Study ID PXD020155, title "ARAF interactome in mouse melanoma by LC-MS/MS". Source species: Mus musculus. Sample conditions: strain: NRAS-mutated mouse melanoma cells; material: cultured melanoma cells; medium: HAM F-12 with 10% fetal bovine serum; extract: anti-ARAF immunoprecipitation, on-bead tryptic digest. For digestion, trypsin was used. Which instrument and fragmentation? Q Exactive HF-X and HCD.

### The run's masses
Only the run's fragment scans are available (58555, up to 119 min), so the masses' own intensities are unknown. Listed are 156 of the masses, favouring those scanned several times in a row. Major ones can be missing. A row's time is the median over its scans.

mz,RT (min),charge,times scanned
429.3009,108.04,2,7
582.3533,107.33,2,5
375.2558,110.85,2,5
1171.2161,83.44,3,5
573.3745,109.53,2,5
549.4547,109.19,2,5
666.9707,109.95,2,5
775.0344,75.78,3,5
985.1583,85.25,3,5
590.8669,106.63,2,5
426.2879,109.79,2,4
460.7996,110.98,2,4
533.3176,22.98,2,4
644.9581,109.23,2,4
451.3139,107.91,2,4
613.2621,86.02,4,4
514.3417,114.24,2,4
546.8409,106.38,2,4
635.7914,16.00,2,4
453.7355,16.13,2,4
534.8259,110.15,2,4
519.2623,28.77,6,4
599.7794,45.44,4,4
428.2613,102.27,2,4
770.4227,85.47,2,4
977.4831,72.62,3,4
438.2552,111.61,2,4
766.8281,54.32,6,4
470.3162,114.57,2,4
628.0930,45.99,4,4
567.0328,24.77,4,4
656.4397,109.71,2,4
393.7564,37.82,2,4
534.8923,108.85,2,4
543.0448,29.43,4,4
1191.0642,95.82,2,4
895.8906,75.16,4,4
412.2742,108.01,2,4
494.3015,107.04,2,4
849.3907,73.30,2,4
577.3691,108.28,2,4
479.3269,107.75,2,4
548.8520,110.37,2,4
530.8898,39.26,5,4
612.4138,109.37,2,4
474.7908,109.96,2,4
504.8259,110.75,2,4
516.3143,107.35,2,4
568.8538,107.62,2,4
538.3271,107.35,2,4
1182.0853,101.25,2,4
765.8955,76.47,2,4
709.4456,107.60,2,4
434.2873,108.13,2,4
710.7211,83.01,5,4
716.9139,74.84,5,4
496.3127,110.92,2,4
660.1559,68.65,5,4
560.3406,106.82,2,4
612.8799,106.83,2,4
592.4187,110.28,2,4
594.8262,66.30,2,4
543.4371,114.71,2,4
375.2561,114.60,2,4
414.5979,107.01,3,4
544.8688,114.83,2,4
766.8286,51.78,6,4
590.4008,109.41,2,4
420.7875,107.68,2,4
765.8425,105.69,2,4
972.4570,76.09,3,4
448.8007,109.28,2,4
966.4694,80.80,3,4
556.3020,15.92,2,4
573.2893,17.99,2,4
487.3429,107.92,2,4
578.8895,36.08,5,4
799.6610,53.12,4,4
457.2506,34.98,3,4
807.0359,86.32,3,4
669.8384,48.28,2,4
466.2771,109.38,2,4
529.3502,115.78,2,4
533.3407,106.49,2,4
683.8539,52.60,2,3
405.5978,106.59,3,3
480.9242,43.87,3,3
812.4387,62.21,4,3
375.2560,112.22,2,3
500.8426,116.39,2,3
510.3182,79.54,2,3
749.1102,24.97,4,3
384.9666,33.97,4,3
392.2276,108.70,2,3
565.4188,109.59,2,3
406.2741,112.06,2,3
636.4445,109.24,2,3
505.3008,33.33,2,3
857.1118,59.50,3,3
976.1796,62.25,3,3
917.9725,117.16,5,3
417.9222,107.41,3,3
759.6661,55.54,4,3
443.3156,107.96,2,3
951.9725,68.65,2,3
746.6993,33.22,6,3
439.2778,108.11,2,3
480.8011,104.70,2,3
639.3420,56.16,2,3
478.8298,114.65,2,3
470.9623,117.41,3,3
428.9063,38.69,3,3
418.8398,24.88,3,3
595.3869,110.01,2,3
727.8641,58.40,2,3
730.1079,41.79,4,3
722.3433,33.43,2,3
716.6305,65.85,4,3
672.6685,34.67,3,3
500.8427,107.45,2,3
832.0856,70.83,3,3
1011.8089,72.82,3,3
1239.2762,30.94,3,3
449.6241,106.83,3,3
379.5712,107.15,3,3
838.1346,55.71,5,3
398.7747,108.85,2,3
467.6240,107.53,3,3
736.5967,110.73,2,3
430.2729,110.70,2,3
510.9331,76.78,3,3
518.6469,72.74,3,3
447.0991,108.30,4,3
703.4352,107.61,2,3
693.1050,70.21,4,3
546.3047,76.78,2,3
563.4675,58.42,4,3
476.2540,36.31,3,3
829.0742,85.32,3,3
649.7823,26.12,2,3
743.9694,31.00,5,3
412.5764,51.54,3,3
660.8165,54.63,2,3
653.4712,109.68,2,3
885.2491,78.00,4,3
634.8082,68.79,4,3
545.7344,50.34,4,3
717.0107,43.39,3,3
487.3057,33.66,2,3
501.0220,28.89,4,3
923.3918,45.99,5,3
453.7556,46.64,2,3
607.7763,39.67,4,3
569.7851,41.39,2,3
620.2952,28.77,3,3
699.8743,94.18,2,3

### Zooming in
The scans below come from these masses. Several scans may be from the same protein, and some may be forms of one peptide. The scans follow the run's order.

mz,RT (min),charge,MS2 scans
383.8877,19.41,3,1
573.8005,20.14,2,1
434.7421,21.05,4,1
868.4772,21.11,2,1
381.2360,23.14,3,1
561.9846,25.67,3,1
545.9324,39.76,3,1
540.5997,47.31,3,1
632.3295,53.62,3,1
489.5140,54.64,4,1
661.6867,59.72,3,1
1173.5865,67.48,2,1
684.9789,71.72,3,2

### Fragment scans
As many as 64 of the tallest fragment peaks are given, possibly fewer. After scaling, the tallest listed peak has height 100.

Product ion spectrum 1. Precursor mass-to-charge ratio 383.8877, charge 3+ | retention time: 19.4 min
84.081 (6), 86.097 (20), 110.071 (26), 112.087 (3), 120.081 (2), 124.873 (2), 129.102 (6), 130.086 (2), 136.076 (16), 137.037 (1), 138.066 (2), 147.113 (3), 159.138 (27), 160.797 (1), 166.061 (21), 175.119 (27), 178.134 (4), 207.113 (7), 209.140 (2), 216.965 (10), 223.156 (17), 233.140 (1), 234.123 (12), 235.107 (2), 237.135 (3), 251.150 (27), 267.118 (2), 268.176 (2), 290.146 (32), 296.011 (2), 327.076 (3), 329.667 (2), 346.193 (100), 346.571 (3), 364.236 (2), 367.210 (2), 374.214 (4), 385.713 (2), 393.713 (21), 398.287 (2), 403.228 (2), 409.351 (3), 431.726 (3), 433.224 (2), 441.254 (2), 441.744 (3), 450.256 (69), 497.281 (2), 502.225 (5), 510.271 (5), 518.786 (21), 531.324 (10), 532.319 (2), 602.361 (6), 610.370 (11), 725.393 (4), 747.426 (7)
Assignment: IHIKRPDDR (near certain, 99%)
From: BTB/POZ domain-containing adapter for CUL3-mediated RhoA degradation protein 3 (Kctd10, Q922M3)
Fragment ions: 84.081 K-NH3 immonium | 86.097 L/I immonium | 110.071 H immonium | 112.087 R-NH3 immonium | 175.119 y1 | 223.156 a2 | 233.140 b2-H2O | 251.150 b2 | 290.146 y2 | 329.667 y5++ | 346.193 y8+++ | 364.236 b3 | 393.713 y6++ | 398.287 int IKR | 441.254 y7-H2O++ | 441.744 y7-NH3++ | 450.256 y7++ | 497.281 int KRPD | 502.225 y4 | 510.271 y8-NH3++ | 518.786 y8++

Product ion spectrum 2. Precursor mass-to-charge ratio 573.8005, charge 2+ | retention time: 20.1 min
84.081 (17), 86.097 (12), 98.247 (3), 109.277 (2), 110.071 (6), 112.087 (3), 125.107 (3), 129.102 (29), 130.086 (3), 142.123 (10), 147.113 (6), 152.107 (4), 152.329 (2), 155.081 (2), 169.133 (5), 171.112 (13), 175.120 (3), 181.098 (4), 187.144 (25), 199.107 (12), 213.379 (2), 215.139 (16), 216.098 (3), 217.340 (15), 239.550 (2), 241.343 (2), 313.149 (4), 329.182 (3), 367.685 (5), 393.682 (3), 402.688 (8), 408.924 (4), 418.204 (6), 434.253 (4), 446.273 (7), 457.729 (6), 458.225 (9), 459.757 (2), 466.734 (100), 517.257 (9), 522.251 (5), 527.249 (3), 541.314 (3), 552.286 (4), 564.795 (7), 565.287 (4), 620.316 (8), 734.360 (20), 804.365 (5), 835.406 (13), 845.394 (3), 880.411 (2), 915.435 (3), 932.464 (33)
Assignment: LTPTNGEMRK (near certain, 99%)
From: ATP-binding cassette sub-family F member 1 (Abcf1, Q6P542)
Fragment ions: 84.081 K-NH3 immonium | 86.097 L/I immonium | 112.087 R-NH3 immonium | 129.102 y1-H2O | 130.086 y1-NH3 | 147.113 y1 | 171.112 int TP-CO | 181.098 int TP-H2O | 187.144 a2 | 199.107 int TP | 215.139 b2 | 216.098 int TN | 313.149 int PTN | 367.685 y6++ | 418.204 y7++ | 434.253 y3 | 457.729 y8-H2O++ | 458.225 y8-NH3++ | 466.734 y8++ | 517.257 y9++ | 564.795 precursor-H2O++ | 565.287 precursor-NH3++ | 620.316 y5 | 734.360 y6 | 835.406 y7 | 915.435 y8-NH3 | 932.464 y8

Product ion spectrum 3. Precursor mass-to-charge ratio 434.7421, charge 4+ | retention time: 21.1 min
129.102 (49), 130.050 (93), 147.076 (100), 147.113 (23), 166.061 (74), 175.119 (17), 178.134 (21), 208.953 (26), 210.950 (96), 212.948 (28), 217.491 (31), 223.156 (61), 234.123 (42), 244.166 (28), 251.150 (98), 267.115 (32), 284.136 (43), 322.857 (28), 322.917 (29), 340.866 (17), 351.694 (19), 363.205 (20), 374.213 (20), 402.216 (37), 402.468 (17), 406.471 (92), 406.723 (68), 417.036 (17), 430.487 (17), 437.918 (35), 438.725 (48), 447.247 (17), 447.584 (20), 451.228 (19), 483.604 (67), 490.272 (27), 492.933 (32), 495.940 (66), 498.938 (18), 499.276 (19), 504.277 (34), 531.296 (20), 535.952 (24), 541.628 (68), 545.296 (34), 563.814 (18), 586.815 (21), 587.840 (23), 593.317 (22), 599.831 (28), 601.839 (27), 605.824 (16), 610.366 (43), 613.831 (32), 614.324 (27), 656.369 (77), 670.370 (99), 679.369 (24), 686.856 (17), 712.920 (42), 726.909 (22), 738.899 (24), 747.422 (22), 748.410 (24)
Against scan 1, the neutral mass is about 586.30 Da heavier. Recurring here: scan 1's b2. Moved by the same mass, divided by the ion's charge: scan 1's y6++ to 686.856 (y11++ here), y8+++ to 541.628 (y13+++ here).
Assignment: IHIKRPDDRAHLHQ (near certain, 99%)
From: BTB/POZ domain-containing adapter for CUL3-mediated RhoA degradation protein 3 (Kctd10, Q922M3)
Fragment ions: 130.050 y1-NH3 | 147.076 y1 | 223.156 a2 | 251.150 b2 | 284.136 y2 | 406.471 y13++++ | 406.723 y13++++ M+1 | 430.487 precursor-NH3++++ | 438.725 y7++ | 447.247 b11+++ | 447.584 b11+++ M+1 | 495.940 y12+++ | 541.628 y13+++ | 593.317 b10-NH3++ | 601.839 b10++ | 670.370 b11++ | 686.856 y11++ | 726.909 b12++

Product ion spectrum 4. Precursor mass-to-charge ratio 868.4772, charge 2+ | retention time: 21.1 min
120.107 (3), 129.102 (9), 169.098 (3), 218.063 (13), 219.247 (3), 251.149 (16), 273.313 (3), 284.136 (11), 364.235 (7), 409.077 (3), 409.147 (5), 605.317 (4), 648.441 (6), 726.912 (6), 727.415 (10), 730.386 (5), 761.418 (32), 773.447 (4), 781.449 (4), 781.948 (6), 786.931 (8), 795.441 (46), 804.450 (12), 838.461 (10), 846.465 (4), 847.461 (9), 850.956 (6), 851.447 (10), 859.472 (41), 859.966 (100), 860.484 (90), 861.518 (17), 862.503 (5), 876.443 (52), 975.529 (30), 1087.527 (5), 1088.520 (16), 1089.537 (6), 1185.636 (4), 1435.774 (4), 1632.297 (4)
The same neutral mass as scan 3, at another charge and at about the same time. Recurring here: that scan's b2, b12++ and y2.
Assignment: IHIKRPDDRAHLHQ (near certain, 99%)
From: BTB/POZ domain-containing adapter for CUL3-mediated RhoA degradation protein 3 (Kctd10, Q922M3)
Fragment ions: 251.149 b2 | 284.136 y2 | 364.235 b3 | 605.317 y5 | 726.912 b12++ | 727.415 b12++ M+1 | 761.418 y6 | 786.931 b13-NH3++ | 795.441 b13++ | 859.472 precursor-H2O++ | 859.966 precursor-NH3++ | 876.443 y7 | 975.529 b8 | 1088.520 y9 | 1185.636 b10-NH3 | 1435.774 b12-NH3

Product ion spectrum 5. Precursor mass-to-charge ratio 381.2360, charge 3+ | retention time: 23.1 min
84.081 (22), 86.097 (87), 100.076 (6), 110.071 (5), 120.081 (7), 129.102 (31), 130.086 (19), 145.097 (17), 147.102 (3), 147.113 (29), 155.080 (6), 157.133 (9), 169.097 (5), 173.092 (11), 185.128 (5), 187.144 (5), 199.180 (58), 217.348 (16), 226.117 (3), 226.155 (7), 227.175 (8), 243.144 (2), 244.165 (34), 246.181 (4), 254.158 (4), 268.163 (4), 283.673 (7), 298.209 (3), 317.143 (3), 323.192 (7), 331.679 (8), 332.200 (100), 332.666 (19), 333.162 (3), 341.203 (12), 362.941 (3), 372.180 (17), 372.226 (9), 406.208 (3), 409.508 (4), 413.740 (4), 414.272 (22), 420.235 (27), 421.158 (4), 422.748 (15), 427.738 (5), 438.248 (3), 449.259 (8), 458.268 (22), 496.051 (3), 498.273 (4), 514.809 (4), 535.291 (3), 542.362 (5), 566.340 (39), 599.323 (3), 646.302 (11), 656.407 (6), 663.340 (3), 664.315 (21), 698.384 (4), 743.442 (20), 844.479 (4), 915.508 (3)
Assignment: LIATSNKPAVK (near certain, 99%)
From: BTB/POZ domain-containing adapter for CUL3-mediated RhoA degradation protein 3 (Kctd10, Q922M3)
Fragment ions: 84.081 K-NH3 immonium | 86.097 L/I immonium | 129.102 y1-H2O | 130.086 y1-NH3 | 147.113 y1 | 199.180 a2 | 227.175 b2 | 246.181 y2 | 268.163 int PAV | 298.209 b3 | 372.226 y7++ | 413.740 y8-H2O++ | 414.272 y4 | 422.748 y8++ | 449.259 y9-H2O++ | 458.268 y9++ | 514.809 y10++ | 542.362 y5 | 656.407 y6 | 743.442 y7 | 844.479 y8

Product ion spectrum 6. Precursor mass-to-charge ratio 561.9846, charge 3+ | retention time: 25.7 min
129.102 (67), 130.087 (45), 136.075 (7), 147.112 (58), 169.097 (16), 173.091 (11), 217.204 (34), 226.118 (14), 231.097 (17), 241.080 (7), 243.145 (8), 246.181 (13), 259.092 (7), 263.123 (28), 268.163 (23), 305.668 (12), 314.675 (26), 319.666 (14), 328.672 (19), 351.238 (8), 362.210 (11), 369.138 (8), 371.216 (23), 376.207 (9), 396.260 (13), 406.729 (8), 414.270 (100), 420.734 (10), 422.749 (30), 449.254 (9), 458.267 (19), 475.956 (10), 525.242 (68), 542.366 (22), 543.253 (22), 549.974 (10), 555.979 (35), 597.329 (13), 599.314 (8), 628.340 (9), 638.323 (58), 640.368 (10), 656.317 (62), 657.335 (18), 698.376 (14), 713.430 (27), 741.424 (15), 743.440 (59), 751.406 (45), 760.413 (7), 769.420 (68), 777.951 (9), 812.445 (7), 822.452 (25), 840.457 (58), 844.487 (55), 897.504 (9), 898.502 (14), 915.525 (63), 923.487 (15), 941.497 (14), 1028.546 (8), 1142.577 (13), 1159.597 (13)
Relative to scan 5, this peptide measures about 542.25 Da heavier. Recurring here: scan 5's y1, y2, y4, y5, y7, y8, y8++ and y9++. Moved by the same mass: scan 5's b2 to 769.420 (b6 here), b3 to 840.457 (b7 here).
Assignment: EEQRLIATSNKPAVK (near certain, 99%)
From: BTB/POZ domain-containing adapter for CUL3-mediated RhoA degradation protein 3 (Kctd10, Q922M3)
Fragment ions: 129.102 y1-H2O | 130.087 y1-NH3 | 147.112 y1 | 169.097 int PA | 173.091 int AT | 231.097 a2 | 241.080 b2-H2O | 243.145 int NK | 246.181 y2 | 259.092 b2 | 263.123 b4-H2O++ | 268.163 int PAV | 319.666 b5-H2O++ | 328.672 b5++ | 369.138 b3-H2O | 376.207 b6-H2O++ | 396.260 y4-H2O | 414.270 y4 | 420.734 b7++ | 422.749 y8++ | 458.267 y9++ | 475.956 y13+++ | 525.242 b4-H2O | 542.366 y5 | 543.253 b4 | 555.979 precursor-H2O+++ | 638.323 b5-H2O | 713.430 y13++ | 741.424 a6 | 743.440 y7 | 751.406 b6-H2O | 760.413 b14-H2O++ | 769.420 b6 | 777.951 y14++ | 822.452 b7-H2O | 840.457 b7 | 844.487 y8 | 898.502 y9-NH3 | 915.525 y9 | 923.487 b8-H2O | 941.497 b8 | 1028.546 b9 | 1142.577 b10

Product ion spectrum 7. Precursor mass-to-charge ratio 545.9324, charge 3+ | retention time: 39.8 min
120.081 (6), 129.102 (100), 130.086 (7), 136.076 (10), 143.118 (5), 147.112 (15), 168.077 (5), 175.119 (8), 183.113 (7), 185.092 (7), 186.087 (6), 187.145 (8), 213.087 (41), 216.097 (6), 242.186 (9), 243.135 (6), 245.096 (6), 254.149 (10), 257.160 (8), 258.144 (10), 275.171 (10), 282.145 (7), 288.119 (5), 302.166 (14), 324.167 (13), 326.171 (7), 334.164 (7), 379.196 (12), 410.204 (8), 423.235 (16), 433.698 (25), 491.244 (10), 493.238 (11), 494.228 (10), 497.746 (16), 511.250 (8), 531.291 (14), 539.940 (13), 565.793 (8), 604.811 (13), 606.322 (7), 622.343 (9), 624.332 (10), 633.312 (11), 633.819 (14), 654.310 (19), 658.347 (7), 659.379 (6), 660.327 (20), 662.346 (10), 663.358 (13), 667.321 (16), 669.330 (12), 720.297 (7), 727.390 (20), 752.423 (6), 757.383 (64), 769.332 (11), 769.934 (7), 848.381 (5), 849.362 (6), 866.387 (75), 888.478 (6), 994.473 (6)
Assignment: SVHVPM(ox)PDPEVQER (near certain, 99%)
From: NKAP domain containing 1 (Nkapd1, E9PUQ3)
Fragment ions: 175.119 y1 | 324.167 b3 | 334.164 b6++ | 379.196 y6++ | 423.235 b4 | 531.291 y4 | 660.327 y5 | 667.321 b6 | 757.383 y6
Apparently also in the isolation window: QGLETLKPDYSEQK (3+), giving 147.112 y1 | 186.087 b2 | 275.171 y2 | 491.244 y4 | 654.310 y5 | 769.332 y6 | 866.387 y7

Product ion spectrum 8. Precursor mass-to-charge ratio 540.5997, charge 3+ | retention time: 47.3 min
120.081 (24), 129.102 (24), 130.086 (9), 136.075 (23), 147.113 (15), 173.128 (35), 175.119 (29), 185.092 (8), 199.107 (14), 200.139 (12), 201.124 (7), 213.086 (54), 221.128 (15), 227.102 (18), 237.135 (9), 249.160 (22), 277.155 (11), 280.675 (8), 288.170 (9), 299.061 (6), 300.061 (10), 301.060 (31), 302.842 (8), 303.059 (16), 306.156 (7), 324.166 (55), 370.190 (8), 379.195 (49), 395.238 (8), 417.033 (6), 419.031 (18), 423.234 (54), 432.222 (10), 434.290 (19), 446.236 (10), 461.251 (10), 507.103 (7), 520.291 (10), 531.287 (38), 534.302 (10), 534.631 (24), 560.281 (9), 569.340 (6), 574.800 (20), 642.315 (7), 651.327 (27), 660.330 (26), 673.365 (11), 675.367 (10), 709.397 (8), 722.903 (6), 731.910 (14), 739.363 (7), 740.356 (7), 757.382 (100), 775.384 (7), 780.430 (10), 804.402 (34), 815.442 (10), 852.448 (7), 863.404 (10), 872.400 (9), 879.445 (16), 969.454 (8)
Against scan 7, this peptide measures about 16.00 Da lighter. The peaks in common include scan 7's b3, b4, y1, y4, y5, y6 and y6++. Shifted by that mass: scan 7's b6 to 651.327.
Assignment: SVHVPMPDPEVQER (near certain, 99%)
From: NKAP domain containing 1 (Nkapd1, E9PUQ3)
Fragment ions: 175.119 y1 | 185.092 int PD-CO | 199.107 int PE-CO | 213.086 int PD | 227.102 int PE | 237.135 int VH | 306.156 b3-H2O | 324.166 b3 | 370.190 y6-H2O++ | 379.195 y6++ | 395.238 a4 | 423.234 b4 | 432.222 y3 | 520.291 b5 | 531.287 y4 | 642.315 y5-H2O | 651.327 b6 | 660.330 y5 | 740.356 y6-NH3 | 757.382 y6 | 863.404 b8 | 969.454 y8

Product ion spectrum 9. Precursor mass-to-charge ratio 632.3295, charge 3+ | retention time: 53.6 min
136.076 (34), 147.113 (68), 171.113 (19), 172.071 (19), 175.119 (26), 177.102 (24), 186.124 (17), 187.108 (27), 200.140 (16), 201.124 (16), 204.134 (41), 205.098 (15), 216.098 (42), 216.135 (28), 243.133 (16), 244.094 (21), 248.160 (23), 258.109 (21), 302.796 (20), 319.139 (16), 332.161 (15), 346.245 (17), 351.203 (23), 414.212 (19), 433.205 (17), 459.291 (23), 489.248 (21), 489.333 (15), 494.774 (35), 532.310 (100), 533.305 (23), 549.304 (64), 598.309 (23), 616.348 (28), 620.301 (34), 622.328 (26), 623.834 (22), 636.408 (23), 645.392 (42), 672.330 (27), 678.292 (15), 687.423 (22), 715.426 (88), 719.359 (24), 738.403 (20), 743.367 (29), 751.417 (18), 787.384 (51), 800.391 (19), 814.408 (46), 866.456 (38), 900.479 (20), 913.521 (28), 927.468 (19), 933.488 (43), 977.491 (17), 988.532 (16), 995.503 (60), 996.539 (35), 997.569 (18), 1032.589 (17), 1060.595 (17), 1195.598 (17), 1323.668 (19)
Assignment: SKNEISGALEDDFLKTK (near certain, 99%)
From: NKAP domain containing 1 (Nkapd1, E9PUQ3)
Fragment ions: 147.113 y1 | 216.098 int SGA | 216.135 b2 | 248.160 y2 | 489.248 y8-H2O++ | 489.333 y4 | 636.408 y5 | 787.384 b8 | 866.456 y7 | 900.479 b9 | 977.491 y8-H2O | 995.503 y8 | 1323.668 y12
Apparently also in the isolation window: RVGETEAALPDDFEPQGALAPSKK (4+), giving 459.291 y4 | 672.330 b6 | 743.367 b7 | 814.408 b8

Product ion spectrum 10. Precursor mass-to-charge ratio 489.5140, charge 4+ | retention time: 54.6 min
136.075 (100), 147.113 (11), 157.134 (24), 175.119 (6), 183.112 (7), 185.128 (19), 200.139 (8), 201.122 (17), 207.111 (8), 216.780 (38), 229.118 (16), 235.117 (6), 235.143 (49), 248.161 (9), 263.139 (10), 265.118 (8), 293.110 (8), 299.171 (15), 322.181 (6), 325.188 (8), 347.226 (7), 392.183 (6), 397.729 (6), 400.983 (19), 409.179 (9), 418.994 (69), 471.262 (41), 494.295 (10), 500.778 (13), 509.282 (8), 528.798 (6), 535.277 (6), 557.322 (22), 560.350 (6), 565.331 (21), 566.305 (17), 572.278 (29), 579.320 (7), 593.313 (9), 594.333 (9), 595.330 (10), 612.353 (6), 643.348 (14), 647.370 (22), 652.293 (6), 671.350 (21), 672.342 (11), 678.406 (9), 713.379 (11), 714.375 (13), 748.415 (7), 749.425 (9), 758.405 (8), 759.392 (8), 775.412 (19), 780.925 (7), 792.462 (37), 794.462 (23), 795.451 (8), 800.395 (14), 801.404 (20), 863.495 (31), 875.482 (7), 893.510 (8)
Assignment: AGRSEAVVEYVFSGSRLK (very likely, 90%)
From: Staphylococcal nuclease domain-containing protein 1 (Snd1, Q78PY7)
Fragment ions: 136.075 Y immonium | 147.113 y1 | 200.139 y3-NH3++ | 392.183 int VEY | 397.729 y7++ | 528.798 y9++ | 560.350 y5 | 572.278 b6 | 593.313 y10++ | 643.348 a7 | 671.350 b7 | 794.462 y7 | 893.510 y8

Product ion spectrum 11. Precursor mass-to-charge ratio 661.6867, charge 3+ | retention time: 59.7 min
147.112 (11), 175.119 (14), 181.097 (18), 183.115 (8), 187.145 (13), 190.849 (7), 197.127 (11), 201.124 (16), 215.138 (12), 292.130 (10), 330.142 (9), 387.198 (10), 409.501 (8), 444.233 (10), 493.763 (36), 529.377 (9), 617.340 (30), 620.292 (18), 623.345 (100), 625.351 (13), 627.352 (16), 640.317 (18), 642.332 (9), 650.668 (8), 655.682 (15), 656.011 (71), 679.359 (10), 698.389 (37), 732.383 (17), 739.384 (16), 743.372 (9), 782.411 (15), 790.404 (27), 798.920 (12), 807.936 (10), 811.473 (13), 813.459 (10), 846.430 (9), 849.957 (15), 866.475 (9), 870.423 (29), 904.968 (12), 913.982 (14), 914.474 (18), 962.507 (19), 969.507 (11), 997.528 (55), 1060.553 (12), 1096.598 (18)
Assignment: REVLEALGEVMVNRPRD (near certain, 99%)
From: ATP-binding cassette sub-family F member 1 (Abcf1, Q6P542)
Fragment ions: 387.198 y3 | 444.233 y7++ | 493.763 y8++ | 627.352 b5 | 640.317 y5-NH3 | 655.682 precursor-H2O+++ | 656.011 precursor-NH3+++ | 698.389 b6 | 739.384 y6-NH3 | 743.372 y13++ | 790.404 b14-NH3++ | 798.920 b14++ | 811.473 b7 | 870.423 y7-NH3 | 904.968 y16-H2O++ | 913.982 y16++ | 969.507 y8-NH3 | 997.528 b9 | 1096.598 b10

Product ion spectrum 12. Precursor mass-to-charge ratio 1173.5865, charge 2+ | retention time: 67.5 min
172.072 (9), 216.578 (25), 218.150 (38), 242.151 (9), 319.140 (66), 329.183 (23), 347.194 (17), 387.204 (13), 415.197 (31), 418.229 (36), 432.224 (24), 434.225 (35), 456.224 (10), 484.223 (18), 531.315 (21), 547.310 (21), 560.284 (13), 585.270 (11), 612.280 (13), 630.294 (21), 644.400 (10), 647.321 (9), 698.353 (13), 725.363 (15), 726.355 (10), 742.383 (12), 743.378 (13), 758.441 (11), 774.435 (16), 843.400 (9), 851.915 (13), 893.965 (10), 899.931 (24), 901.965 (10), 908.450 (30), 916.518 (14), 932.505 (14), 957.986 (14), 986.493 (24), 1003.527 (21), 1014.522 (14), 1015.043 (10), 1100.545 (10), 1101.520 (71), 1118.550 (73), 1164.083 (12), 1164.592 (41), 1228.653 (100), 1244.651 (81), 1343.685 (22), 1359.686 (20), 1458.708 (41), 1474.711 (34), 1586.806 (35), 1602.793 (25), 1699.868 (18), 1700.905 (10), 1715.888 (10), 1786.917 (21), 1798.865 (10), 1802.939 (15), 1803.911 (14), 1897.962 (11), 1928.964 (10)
Assignment: DGGVPLPESRREIEELLAEAK with a calcium ion in place of two protons (+37.947 Da) (unlocalised) (toss-up, 40%)
From: BTB/POZ domain-containing adapter for CUL3-mediated RhoA degradation protein 3 (Kctd10, Q922M3), if the peptide is right
Fragment ions: 218.150 y2 | 329.183 y3-H2O | 347.194 y3 | 418.229 y4 | 531.315 y5 | 644.400 y6 | 899.931 b16-NH3++ | 1100.545 b20++ | 1928.964 b17

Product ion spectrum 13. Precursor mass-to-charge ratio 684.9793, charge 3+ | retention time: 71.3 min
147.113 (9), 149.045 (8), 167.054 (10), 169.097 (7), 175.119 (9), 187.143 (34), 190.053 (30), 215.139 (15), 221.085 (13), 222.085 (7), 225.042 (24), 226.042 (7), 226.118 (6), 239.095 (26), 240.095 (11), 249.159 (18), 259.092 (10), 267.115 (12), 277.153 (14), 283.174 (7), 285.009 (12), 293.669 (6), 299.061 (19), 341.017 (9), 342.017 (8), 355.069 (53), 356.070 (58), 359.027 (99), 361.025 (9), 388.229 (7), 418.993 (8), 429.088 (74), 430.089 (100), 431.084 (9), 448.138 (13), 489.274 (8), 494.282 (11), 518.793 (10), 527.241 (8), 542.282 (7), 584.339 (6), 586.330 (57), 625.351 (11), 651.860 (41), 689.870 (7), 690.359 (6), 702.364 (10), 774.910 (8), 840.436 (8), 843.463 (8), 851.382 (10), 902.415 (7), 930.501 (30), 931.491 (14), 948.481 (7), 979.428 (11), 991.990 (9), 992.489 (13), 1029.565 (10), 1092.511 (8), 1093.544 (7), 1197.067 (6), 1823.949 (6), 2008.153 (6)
Assignment: (ac)-M(ox)EEMSGDSVVSSAVPAAATR (very likely, 90%)
From: BTB/POZ domain-containing adapter for CUL3-mediated RhoA degradation protein 3 (Kctd10, Q922M3)
Fragment ions: 175.119 y1 | 190.053 b1 | 293.669 y6++ | 448.138 b3 | 489.274 y5 | 586.330 y6 | 843.463 y9 | 930.501 y10 | 1029.565 y11

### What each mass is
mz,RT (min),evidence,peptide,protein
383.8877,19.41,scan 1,IHIKRPDDR,Kctd10
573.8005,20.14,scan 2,LTPTNGEMRK,Abcf1
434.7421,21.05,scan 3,IHIKRPDDRAHLHQ,Kctd10
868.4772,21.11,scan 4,IHIKRPDDRAHLHQ,Kctd10
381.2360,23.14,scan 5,LIATSNKPAVK,Kctd10
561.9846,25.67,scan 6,EEQRLIATSNKPAVK,Kctd10
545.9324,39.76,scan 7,SVHVPM(ox)PDPEVQER,Nkapd1
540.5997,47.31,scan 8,SVHVPMPDPEVQER,Nkapd1
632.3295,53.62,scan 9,SKNEISGALEDDFLKTK,Nkapd1
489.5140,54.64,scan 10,AGRSEAVVEYVFSGSRLK,Snd1
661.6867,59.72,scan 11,REVLEALGEVMVNRPRD,Abcf1
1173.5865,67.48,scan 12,DGGVPLPESRREIEELLAEAK + a calcium ion in place of two protons (+37.947 Da) (site open) (only a guess),"Kctd10, if the peptide is right"
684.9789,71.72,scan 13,(ac)-M(ox)EEMSGDSVVSSAVPAAATR,Kctd10

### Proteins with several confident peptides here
- Scans 1, 3, 4, 5, 6 and 13: 5 peptides of BTB/POZ domain-containing adapter for CUL3-mediated RhoA degradation protein 3 (Kctd10, Q922M3). These scans cover residues 1-20, 148-162 and 302-315 of its 315 residues. Scan 12 may belong here too.
- Scans 2 and 11: 2 peptides of ATP-binding cassette sub-family F member 1 (Abcf1, Q6P542). These scans cover residues 667-676 and 821-837 of its 837 residues.
- Scans 7, 8 and 9: 2 peptides of NKAP domain containing 1 (Nkapd1, E9PUQ3). These scans cover residues 75-91 and 257-270 of its 292 residues.